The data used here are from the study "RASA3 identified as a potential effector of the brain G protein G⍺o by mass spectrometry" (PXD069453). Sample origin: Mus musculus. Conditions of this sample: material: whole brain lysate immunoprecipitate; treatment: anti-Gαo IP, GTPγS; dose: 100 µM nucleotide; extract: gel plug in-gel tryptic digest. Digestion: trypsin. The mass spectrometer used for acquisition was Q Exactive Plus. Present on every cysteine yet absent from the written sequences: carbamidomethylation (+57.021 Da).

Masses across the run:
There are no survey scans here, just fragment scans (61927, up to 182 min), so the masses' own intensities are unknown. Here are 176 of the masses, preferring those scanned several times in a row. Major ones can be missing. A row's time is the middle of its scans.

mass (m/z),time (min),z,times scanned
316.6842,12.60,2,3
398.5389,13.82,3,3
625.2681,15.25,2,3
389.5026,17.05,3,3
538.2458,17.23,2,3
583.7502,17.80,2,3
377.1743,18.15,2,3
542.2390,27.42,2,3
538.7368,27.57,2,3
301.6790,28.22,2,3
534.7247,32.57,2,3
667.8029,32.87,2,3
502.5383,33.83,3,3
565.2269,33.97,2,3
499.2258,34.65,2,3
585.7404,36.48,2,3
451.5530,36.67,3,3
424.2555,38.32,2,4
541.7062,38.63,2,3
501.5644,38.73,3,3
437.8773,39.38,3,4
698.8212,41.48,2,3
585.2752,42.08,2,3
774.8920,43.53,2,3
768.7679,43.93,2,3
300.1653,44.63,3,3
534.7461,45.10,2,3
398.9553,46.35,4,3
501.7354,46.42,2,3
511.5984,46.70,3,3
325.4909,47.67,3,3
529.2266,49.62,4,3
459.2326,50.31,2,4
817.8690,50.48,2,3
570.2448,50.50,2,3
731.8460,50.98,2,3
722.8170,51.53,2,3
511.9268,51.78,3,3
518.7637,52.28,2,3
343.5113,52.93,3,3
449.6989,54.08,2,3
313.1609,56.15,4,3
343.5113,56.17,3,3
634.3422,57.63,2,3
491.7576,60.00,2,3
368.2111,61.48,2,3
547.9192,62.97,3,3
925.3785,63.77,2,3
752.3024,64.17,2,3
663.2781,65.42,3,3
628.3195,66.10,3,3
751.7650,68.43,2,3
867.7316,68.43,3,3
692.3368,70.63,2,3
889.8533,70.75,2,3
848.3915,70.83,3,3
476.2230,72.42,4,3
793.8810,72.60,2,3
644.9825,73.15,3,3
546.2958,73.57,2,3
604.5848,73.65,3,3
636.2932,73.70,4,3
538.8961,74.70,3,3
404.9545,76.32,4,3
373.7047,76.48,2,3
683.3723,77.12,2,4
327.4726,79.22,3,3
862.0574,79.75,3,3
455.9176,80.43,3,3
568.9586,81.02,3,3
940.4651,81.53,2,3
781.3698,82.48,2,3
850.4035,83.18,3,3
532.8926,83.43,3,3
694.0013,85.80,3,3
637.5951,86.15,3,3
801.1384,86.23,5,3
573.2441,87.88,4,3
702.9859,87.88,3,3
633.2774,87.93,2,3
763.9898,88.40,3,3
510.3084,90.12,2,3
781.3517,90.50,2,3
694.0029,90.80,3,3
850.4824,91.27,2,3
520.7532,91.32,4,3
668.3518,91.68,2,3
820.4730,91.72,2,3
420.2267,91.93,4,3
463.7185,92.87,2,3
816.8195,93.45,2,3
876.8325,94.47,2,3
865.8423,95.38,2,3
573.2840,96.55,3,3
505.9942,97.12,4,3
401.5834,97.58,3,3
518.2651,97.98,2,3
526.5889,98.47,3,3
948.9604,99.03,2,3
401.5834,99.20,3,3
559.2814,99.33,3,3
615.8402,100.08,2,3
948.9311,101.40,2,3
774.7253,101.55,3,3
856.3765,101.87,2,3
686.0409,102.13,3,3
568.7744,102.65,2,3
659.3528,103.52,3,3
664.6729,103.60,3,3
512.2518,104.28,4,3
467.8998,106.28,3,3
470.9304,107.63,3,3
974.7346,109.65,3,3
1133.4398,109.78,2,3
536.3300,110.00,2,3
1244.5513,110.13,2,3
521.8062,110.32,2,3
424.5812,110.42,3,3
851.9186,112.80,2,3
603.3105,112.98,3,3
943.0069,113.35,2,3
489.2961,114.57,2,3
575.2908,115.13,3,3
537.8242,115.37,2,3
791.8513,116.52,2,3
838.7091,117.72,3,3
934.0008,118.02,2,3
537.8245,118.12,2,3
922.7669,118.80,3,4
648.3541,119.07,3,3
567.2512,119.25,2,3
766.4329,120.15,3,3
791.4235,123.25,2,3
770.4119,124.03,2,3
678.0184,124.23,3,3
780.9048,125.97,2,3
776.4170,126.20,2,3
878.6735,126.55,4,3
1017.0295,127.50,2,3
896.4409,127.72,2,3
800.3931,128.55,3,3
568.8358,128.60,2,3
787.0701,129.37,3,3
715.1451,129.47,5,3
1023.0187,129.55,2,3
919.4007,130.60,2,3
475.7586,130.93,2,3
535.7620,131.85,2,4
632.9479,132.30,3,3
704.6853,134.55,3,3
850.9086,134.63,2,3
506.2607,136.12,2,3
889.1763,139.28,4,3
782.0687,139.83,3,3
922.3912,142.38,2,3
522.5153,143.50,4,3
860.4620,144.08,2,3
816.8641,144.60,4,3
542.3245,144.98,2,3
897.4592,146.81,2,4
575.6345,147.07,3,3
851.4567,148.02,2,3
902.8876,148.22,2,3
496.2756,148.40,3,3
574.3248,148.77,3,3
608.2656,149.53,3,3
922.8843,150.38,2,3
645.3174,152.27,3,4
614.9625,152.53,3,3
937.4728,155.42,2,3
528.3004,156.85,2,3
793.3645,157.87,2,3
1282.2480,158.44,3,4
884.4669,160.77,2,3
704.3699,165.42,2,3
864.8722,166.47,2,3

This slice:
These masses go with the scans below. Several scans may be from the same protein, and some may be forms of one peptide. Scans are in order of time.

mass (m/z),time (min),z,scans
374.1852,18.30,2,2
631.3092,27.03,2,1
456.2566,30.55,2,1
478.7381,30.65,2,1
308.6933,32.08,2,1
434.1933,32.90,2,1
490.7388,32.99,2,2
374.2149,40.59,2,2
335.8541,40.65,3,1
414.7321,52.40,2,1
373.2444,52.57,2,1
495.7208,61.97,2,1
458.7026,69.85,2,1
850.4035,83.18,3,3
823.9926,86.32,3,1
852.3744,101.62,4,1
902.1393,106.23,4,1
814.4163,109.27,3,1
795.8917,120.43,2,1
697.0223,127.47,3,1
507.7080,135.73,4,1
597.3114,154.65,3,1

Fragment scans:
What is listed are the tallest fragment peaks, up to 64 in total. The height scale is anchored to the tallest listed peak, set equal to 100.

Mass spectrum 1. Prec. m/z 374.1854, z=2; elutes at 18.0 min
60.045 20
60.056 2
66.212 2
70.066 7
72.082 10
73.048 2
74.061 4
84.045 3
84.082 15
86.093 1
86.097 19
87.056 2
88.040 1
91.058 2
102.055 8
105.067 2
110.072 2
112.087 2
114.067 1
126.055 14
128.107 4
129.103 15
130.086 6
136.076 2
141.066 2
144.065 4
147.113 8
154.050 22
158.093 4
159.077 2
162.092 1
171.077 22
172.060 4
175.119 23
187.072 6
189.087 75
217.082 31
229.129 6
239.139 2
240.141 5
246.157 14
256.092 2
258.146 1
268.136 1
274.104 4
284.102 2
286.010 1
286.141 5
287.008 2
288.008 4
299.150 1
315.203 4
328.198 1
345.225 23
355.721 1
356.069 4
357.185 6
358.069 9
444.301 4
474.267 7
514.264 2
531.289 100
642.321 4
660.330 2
Ion assignments: 175.12: y1 | 246.16: y2 | 345.23: y3 | 474.27: y4 | 531.29: y5 | 660.33: y6 | 217.08: b2 | 274.10: b3 | 158.09: y1-NH3 | 229.13: y2-NH3 | 328.20: y3-NH3 | 514.26: y5-NH3 | 642.32: y6-H2O | 256.09: b3-H2O | 60.05: a1 | 189.09: a2 | 159.08: internal-EG-CO | 187.07: internal-EG | 286.14: internal-GEV | 72.08: immonium V | 84.05: immonium E-H2O | 102.06: immonium E | 112.09: immonium R-NH3
Potential peptides: {"SEGEVAR": 0.99}

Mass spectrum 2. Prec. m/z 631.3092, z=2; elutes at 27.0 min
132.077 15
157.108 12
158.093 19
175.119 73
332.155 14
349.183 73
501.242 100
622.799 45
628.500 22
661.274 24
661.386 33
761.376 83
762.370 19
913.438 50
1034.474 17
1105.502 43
Ion assignments: 175.12: y1 | 349.18: y3 | 761.38: y7 | 1034.47: y10 | 1105.50: y11 | 501.24: b5 | 913.44: b9 | 157.11: y1-H2O | 158.09: y1-NH3 | 332.16: y3-NH3 | 622.80: prec-NH3 2+
Potential peptides: {"RASGEPSVESSR": 0.90}

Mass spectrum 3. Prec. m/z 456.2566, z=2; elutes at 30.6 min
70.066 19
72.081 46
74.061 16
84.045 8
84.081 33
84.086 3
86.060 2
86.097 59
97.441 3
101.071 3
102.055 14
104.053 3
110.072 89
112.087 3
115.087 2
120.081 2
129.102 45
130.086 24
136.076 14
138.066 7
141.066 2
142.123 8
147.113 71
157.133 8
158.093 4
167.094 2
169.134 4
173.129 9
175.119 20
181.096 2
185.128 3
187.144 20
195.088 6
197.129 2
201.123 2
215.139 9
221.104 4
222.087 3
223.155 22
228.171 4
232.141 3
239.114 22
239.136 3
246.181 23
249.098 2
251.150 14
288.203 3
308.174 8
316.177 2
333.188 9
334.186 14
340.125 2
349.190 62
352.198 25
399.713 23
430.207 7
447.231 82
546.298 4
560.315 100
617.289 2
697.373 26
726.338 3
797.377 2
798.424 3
Ion assignments: 175.12: y1 | 232.14: y2 | 333.19: y3 | 447.23: y4 | 560.32: y5 | 697.37: y6 | 349.19: y6 2+ | 798.42: y7 | 399.71: y7 2+ | 215.14: b2 | 352.20: b3 | 158.09: y1-NH3 | 430.21: y4-NH3 | 197.13: b2-H2O | 334.19: b3-H2O | 187.14: a2 | 221.10: internal-TH-H2O | 223.16: internal-HI-CO | 239.11: internal-TH | 251.15: internal-HI | 74.06: immonium T | 86.10: immonium L/I | 110.07: immonium H | 112.09: immonium R-NH3
Potential peptides: {"LTHINTGR": 0.99}

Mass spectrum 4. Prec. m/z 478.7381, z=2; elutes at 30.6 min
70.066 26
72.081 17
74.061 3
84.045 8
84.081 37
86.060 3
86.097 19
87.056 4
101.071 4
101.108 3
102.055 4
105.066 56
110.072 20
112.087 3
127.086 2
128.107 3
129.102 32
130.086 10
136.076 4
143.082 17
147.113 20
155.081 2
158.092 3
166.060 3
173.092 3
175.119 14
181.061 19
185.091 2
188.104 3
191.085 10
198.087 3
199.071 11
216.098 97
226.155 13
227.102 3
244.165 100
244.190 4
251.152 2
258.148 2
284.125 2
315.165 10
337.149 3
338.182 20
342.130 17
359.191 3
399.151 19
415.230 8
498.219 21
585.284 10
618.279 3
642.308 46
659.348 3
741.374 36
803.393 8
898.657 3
Ion assignments: 147.11: y1 | 244.17: y2 | 359.19: y3 | 585.28: y5 | 642.31: y6 | 741.37: y7 | 216.10: b2 | 315.17: b3 | 129.10: y1-H2O | 130.09: y1-NH3 | 226.16: y2-H2O | 198.09: b2-H2O | 199.07: b2-NH3 | 188.10: a2 | 127.09: internal-GP-CO | 155.08: internal-GP | 227.10: internal-PE | 284.13: internal-GPE | 342.13: internal-PED | 399.15: internal-GPED | 70.07: immonium P | 72.08: immonium V | 84.05: immonium E-H2O | 84.08: immonium K-NH3 | 101.07: immonium Q | 101.11: immonium K | 102.06: immonium E
Potential peptides: {"SQVGPEDPK": 0.99}

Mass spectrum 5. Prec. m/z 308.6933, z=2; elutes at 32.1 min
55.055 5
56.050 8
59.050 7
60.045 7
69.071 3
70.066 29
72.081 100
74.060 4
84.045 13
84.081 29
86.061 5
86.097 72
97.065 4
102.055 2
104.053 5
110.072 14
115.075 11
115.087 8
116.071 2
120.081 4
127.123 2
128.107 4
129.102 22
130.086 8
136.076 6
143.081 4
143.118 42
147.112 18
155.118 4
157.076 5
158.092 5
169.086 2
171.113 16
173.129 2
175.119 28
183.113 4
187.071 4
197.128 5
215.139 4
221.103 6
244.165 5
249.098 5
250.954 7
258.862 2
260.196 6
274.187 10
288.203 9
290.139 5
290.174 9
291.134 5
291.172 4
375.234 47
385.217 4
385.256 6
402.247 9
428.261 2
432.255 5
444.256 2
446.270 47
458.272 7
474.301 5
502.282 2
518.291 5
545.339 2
Ion assignments: none made
Potential peptides: no confident match

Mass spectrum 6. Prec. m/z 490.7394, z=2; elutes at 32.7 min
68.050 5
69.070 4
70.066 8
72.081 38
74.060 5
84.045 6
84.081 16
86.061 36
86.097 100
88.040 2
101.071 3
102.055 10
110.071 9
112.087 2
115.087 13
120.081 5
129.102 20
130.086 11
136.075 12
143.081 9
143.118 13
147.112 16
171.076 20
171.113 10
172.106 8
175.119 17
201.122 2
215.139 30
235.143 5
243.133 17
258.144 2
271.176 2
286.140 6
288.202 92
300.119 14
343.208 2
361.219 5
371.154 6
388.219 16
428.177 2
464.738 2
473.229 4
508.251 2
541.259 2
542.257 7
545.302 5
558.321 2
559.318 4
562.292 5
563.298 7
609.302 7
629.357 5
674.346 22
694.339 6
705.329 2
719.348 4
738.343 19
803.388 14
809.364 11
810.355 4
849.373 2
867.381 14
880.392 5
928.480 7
Ion assignments: 175.12: y1 | 361.22: y3 | 508.25: y4 | 609.30: y5 | 738.34: y6 | 867.38: y7 | 243.13: b2 | 473.23: b4 | 343.21: y3-H2O | 545.30: y5-CH4SO | 674.35: y6-CH4SO | 803.39: y7-CH4SO | 849.37: y7-H2O | 215.14: a2 | 72.08: immonium V | 74.06: immonium T | 84.05: immonium E-H2O | 86.10: immonium L/I | 102.06: immonium E | 112.09: immonium R-NH3
Potential peptides: {"IEETM(ox)SVR": 0.99}

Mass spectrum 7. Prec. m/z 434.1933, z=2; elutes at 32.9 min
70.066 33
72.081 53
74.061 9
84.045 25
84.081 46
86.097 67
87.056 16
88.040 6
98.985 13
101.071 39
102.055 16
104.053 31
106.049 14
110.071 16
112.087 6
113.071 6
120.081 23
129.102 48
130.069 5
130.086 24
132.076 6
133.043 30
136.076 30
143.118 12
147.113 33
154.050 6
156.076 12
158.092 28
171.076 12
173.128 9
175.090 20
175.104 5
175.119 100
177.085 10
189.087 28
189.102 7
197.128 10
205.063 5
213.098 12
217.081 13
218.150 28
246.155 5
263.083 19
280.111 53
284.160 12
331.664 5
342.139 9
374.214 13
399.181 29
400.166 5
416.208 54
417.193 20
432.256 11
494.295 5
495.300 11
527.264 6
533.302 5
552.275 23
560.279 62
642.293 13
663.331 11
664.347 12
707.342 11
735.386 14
Ion assignments: 175.12: y1 | 246.16: y2 | 374.21: y3 | 560.28: y5 | 707.34: y6 | 158.09: y1-NH3 | 133.04: a1 | 280.11: a2 | 84.05: immonium E-H2O | 101.07: immonium Q | 102.06: immonium E | 112.09: immonium R-NH3 | 120.08: immonium F
Potential peptides: {"CFGEQAR": 0.99}

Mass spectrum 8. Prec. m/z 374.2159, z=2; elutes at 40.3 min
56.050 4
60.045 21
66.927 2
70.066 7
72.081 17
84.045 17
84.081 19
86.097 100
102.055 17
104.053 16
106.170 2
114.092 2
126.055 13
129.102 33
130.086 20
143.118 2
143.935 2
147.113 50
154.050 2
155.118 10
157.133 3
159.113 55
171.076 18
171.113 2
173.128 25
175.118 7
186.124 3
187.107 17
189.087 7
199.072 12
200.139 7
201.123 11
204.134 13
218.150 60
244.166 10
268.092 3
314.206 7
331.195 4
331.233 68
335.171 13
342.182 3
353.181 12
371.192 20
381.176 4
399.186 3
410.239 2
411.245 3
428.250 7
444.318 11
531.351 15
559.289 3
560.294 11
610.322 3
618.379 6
Ion assignments: 147.11: y1 | 218.15: y2 | 331.23: y3 | 444.32: y4 | 531.35: y5 | 618.38: y6 | 129.10: y1-H2O | 130.09: y1-NH3 | 200.14: y2-H2O | 201.12: y2-NH3 | 314.21: y3-NH3 | 199.07: b2-H2O | 399.19: b4-H2O | 102.06: a1 | 189.09: a2 | 60.05: immonium S | 84.05: immonium E-H2O | 84.08: immonium K-NH3 | 86.10: immonium L/I
Potential peptides: {"ESSILAK": 0.98}

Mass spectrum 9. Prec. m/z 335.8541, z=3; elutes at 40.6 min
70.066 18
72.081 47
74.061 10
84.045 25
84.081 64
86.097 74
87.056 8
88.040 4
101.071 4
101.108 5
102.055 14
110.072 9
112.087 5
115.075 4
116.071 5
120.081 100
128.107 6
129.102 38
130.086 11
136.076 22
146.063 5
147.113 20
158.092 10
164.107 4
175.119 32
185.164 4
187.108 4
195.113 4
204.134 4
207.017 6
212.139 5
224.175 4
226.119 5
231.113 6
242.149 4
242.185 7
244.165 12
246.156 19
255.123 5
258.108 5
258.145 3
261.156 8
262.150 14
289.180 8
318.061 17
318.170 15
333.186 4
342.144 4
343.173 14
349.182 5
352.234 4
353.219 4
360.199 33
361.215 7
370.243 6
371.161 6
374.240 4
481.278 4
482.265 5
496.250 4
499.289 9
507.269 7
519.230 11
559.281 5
Ion assignments: 175.12: y1 | 246.16: y2 | 360.20: y3 | 507.27: y4 | 242.19: b2 | 370.24: b3 | 499.29: b4 | 158.09: y1-NH3 | 343.17: y3-NH3 | 224.18: b2-H2O | 352.23: b3-H2O | 353.22: b3-NH3 | 481.28: b4-H2O | 482.27: b4-NH3 | 101.11: a1 | 84.05: immonium E-H2O | 84.08: immonium K-NH3 | 86.10: immonium L/I | 87.06: immonium N | 101.07: immonium Q | 102.06: immonium E | 112.09: immonium R-NH3 | 120.08: immonium F
Potential peptides: {"KLQEFNAR": 0.99}

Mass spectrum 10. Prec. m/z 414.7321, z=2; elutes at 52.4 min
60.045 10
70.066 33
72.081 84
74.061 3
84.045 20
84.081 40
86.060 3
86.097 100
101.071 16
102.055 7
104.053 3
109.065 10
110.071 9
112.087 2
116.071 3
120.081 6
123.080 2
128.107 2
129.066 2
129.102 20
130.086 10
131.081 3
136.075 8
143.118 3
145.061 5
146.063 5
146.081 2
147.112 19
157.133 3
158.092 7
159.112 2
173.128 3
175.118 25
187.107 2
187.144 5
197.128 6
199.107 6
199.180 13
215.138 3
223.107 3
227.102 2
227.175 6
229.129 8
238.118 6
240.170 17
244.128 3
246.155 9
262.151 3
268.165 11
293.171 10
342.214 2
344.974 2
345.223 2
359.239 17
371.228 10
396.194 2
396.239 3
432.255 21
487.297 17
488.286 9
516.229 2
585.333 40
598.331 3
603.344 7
Ion assignments: 175.12: y1 | 359.24: y3 | 488.29: y4 | 585.33: y5 | 293.17: y5 2+ | 145.06: b2 | 244.13: b3 | 158.09: y1-NH3 | 342.21: y3-NH3 | 60.05: a1 | 197.13: internal-VP | 199.11: internal-PE-CO | 227.10: internal-PE | 70.07: immonium P | 72.08: immonium V | 84.05: immonium E-H2O | 86.10: immonium L/I | 102.06: immonium E | 112.09: immonium R-NH3
Potential peptides: {"SGVPEALR": 0.95}

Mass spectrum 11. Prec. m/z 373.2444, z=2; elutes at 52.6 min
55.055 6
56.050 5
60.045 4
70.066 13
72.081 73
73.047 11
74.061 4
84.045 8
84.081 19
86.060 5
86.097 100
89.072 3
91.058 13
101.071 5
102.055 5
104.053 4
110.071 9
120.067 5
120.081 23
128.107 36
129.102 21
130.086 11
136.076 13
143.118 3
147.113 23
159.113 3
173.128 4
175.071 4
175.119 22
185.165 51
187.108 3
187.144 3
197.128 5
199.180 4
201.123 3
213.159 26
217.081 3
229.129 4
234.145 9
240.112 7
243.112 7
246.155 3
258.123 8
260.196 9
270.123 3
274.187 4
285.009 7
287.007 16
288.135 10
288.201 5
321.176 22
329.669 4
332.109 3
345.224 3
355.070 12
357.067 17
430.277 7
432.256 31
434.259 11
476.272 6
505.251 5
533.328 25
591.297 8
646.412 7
Ion assignments: 147.11: y1 | 234.15: y2 | 321.18: y3 | 434.26: y4 | 533.33: y5 | 646.41: y6 | 213.16: b2 | 129.10: y1-H2O | 130.09: y1-NH3 | 185.17: a2 | 173.13: internal-IS-CO | 175.07: internal-SS | 201.12: internal-IS | 60.05: immonium S | 72.08: immonium V | 84.08: immonium K-NH3 | 86.10: immonium L/I
Potential peptides: {"VLVISSK": 0.99}

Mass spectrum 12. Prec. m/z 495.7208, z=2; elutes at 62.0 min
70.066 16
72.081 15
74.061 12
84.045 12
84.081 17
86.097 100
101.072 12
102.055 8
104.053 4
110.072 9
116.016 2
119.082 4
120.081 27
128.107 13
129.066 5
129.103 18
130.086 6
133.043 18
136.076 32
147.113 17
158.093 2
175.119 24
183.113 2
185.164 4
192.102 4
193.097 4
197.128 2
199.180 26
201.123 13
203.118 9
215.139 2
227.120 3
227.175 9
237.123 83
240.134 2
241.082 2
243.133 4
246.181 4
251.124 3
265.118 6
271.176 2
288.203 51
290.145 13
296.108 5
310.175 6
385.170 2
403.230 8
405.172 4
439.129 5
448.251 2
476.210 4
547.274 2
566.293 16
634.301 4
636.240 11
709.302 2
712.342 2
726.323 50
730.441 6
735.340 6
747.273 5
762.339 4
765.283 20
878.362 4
Ion assignments: 175.12: y1 | 288.20: y2 | 403.23: y3 | 566.29: y4 | 726.32: y5 | 265.12: b2 | 158.09: y1-NH3 | 271.18: y2-NH3 | 709.30: y5-NH3 | 74.06: a1 | 237.12: a2 | 439.13: internal-CYD | 86.10: immonium L/I | 133.04: immonium C(cam) | 136.08: immonium Y
Potential peptides: {"TYCYDLR": 0.99}

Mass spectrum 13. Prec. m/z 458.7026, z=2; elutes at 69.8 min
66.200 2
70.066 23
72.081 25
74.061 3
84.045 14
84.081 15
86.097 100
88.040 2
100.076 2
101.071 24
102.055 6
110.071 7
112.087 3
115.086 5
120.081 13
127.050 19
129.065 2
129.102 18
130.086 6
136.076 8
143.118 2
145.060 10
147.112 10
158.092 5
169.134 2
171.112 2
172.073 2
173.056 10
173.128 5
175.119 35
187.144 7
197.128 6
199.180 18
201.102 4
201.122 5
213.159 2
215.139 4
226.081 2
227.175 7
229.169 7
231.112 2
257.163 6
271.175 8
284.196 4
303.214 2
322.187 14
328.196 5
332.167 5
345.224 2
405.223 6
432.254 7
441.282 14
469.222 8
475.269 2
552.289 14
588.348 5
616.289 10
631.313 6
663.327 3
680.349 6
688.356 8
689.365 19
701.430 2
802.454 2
Ion assignments: 175.12: y1 | 322.19: y2 | 469.22: y3 | 616.29: y4 | 173.06: b2 | 158.09: y1-NH3 | 405.22: y3-CH4SO | 552.29: y4-CH4SO | 680.35: y5-CH4SO | 145.06: a2 | 84.05: immonium Q-NH3 | 88.04: immonium D | 101.07: immonium Q | 112.09: immonium R-NH3 | 120.08: immonium F
Potential peptides: {"GDQFM(ox)FR": 0.99}

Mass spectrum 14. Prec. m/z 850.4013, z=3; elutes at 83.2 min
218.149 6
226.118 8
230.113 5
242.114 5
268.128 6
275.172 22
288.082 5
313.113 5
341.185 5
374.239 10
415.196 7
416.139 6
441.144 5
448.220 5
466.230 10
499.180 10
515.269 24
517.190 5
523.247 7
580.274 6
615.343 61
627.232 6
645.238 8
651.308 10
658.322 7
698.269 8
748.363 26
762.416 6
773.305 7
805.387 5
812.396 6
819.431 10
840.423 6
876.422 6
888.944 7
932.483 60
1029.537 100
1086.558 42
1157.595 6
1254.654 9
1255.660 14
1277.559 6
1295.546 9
Ion assignments: none made
Potential peptides: unassigned

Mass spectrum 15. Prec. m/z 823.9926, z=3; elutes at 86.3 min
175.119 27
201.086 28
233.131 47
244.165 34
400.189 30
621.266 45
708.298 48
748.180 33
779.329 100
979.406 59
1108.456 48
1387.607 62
Ion assignments: 175.12: y1 | 621.27: y5 | 708.30: y6 | 779.33: y7 | 979.41: y9 | 1108.46: y10 | 201.09: internal-EA
Potential peptides: {"MQEEDQEEDQVEAEASADEMR at M+1": 0.85}

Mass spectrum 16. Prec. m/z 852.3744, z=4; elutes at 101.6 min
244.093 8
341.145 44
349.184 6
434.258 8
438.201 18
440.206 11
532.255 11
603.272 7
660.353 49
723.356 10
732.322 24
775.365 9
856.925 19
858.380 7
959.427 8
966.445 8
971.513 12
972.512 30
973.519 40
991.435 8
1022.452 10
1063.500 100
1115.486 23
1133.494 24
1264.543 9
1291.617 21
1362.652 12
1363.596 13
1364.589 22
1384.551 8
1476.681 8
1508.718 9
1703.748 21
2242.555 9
Ion assignments: 434.26: y3 | 660.35: y5 | 775.37: y6 | 991.44: y8 | 1022.45: y17 2+ | 244.09: b3 | 858.38: b8 | 959.43: b9 | 1133.49: b11 | 1264.54: b12 | 1363.60: b13 | 1703.75: b16 | 1115.49: b11-H2O | 341.15: internal-PQD | 438.20: internal-PQDP
Potential peptides: {"DAGVKEEETSSMVPQDPEDELETDDPEMKR": 0.90}

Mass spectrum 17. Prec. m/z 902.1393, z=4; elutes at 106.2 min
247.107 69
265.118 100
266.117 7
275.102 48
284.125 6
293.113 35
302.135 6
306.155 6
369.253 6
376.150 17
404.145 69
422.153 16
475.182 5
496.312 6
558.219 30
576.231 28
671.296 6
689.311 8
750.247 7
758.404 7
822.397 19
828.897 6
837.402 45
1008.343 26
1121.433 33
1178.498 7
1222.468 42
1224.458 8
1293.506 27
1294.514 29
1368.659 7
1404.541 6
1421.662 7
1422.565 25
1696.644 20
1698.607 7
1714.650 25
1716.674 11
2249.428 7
Ion assignments: none made
Potential peptides: not identified

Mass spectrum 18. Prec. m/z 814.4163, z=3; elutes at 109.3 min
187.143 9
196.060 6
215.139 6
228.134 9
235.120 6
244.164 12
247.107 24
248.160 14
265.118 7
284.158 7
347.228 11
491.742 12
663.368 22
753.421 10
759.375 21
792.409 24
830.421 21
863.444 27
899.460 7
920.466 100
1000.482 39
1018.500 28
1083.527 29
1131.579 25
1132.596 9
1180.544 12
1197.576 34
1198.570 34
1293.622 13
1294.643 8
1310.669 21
Ion assignments: 248.16: y2 | 347.23: y3 | 663.37: y6 | 792.41: y7 | 863.44: y8 | 920.47: y9 | 1083.53: y10 | 1197.58: y11 | 1310.67: y12 | 759.38: b6 | 830.42: b7 | 1018.50: b9 | 1131.58: b10 | 1180.54: y11-NH3 | 1293.62: y12-NH3 | 1000.48: b9-H2O | 187.14: internal-TL-CO | 215.14: internal-TL | 228.13: internal-LN | 1198.57: y11 iso1
Potential peptides: {"KNQM(ox)QIASTLLNYGAETNTVTK": 0.99}

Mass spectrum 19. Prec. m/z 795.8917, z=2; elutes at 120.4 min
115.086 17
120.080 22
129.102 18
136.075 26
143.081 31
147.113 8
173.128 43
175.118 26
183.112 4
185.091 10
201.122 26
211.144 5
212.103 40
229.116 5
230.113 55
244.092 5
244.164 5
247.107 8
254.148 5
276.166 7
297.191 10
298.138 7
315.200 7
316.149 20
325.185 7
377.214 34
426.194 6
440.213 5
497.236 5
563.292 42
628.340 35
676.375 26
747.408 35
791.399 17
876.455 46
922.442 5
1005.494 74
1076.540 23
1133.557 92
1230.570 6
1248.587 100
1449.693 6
Ion assignments: 175.12: y1 | 276.17: y2 | 377.21: y3 | 563.29: y4 | 676.38: y5 | 747.41: y6 | 876.46: y7 | 1005.49: y8 | 1076.54: y9 | 1133.56: y10 | 1248.59: y11 | 143.08: b2 | 230.11: b3 | 1230.57: y11-H2O | 212.10: b3-H2O | 325.19: b4-H2O | 440.21: b5-H2O | 497.24: b6-H2O | 115.09: a2 | 173.13: internal-SL-CO | 183.11: internal-SL-H2O | 201.12: internal-SL | 229.12: internal-LD | 244.09: internal-DGA | 298.14: internal-SLD-H2O | 316.15: internal-SLD
Potential peptides: {"AASLDGAEEALWTTR": 0.99}

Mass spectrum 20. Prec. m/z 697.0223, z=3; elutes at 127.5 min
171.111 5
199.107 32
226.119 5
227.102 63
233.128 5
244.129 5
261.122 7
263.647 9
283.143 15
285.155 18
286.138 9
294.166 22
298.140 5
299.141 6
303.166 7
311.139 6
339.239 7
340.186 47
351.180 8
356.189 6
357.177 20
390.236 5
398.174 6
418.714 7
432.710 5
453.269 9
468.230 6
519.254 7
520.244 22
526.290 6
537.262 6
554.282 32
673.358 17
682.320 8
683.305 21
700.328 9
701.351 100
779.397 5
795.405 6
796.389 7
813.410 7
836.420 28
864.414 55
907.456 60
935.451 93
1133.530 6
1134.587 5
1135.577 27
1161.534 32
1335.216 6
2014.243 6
Ion assignments: none made
Potential peptides: no peptide assigned

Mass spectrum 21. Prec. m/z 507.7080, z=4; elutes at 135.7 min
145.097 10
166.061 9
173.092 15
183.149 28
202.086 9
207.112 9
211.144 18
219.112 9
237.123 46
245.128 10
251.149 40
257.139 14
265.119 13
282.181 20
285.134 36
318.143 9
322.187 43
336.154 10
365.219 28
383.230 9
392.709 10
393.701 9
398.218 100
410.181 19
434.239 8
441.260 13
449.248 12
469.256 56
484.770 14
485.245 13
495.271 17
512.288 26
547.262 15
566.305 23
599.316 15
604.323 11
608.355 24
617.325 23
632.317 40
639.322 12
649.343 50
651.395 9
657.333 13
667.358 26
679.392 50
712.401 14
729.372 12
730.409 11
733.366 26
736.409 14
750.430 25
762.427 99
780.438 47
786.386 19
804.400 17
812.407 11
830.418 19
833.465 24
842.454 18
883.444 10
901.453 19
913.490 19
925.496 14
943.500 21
Ion assignments: none made
Potential peptides: unknown

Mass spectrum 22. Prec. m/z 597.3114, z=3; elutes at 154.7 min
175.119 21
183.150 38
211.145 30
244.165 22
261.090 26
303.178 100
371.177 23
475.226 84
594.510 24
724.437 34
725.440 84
Ion assignments: 175.12: y1 | 303.18: y2 | 475.23: y4 | 261.09: b2 | 183.15: internal-LP-CO | 211.15: internal-LP
Potential peptides: {"MELPIISSAM(ox)LIGDQR": 0.90}

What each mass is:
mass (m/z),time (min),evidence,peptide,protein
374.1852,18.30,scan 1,SEGEVAR,Gdi1
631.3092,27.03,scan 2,RASGEPSVESSR,Dpysl2
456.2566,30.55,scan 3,LTHINTGR,Sdf2
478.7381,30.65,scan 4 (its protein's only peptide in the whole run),SQVGPEDPK,Ogfr (rests on one peptide)
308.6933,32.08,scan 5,not assigned,-
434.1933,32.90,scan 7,CFGEQAR,Aimp2
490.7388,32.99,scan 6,IEETM(ox)SVR,Ank2
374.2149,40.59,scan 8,ESSILAK,Ap2a1 (or a close relative)
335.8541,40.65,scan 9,KLQEFNAR,Camk4
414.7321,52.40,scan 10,SGVPEALR,Rabgap1 (or a close relative)
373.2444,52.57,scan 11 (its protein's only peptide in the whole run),VLVISSK,Dnaja4 (rests on one peptide)
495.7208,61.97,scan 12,TYCYDLR,Mtch2
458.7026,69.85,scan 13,GDQFM(ox)FR,Camk4
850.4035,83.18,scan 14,not assigned,-
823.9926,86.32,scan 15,MQEEDQEEDQVEAEASADEMR at M+1,Camk4
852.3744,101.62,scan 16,DAGVKEEETSSMVPQDPEDELETDDPEMKR,Camk4
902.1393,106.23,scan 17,not assigned,-
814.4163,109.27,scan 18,KNQM(ox)QIASTLLNYGAETNTVTK,Ank2
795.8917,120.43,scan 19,AASLDGAEEALWTTR,Acsbg1
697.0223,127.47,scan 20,not assigned,-
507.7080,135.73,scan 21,not assigned,-
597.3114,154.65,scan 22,MELPIISSAM(ox)LIGDQR,Acsbg1

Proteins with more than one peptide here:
- Scans 6 and 18: 2 peptides of Ankyrin-2 (Ank2, Q8C8R3). These scans cover residues 639-660 and 1944-1951 of its 3898 residues.
- Scans 9, 13, 15 and 16: 4 peptides of Calcium/calmodulin-dependent protein kinase type IV (Camk4, P08414). These scans cover residues 242-248, 312-319, 372-392 and 402-431 of its 469 residues.
- Scans 19 and 22: 2 peptides of Long-chain-fatty-acid--CoA ligase ACSBG1 (Acsbg1, Q99PU5). These scans cover residues 68-82 and 586-601 of its 721 residues.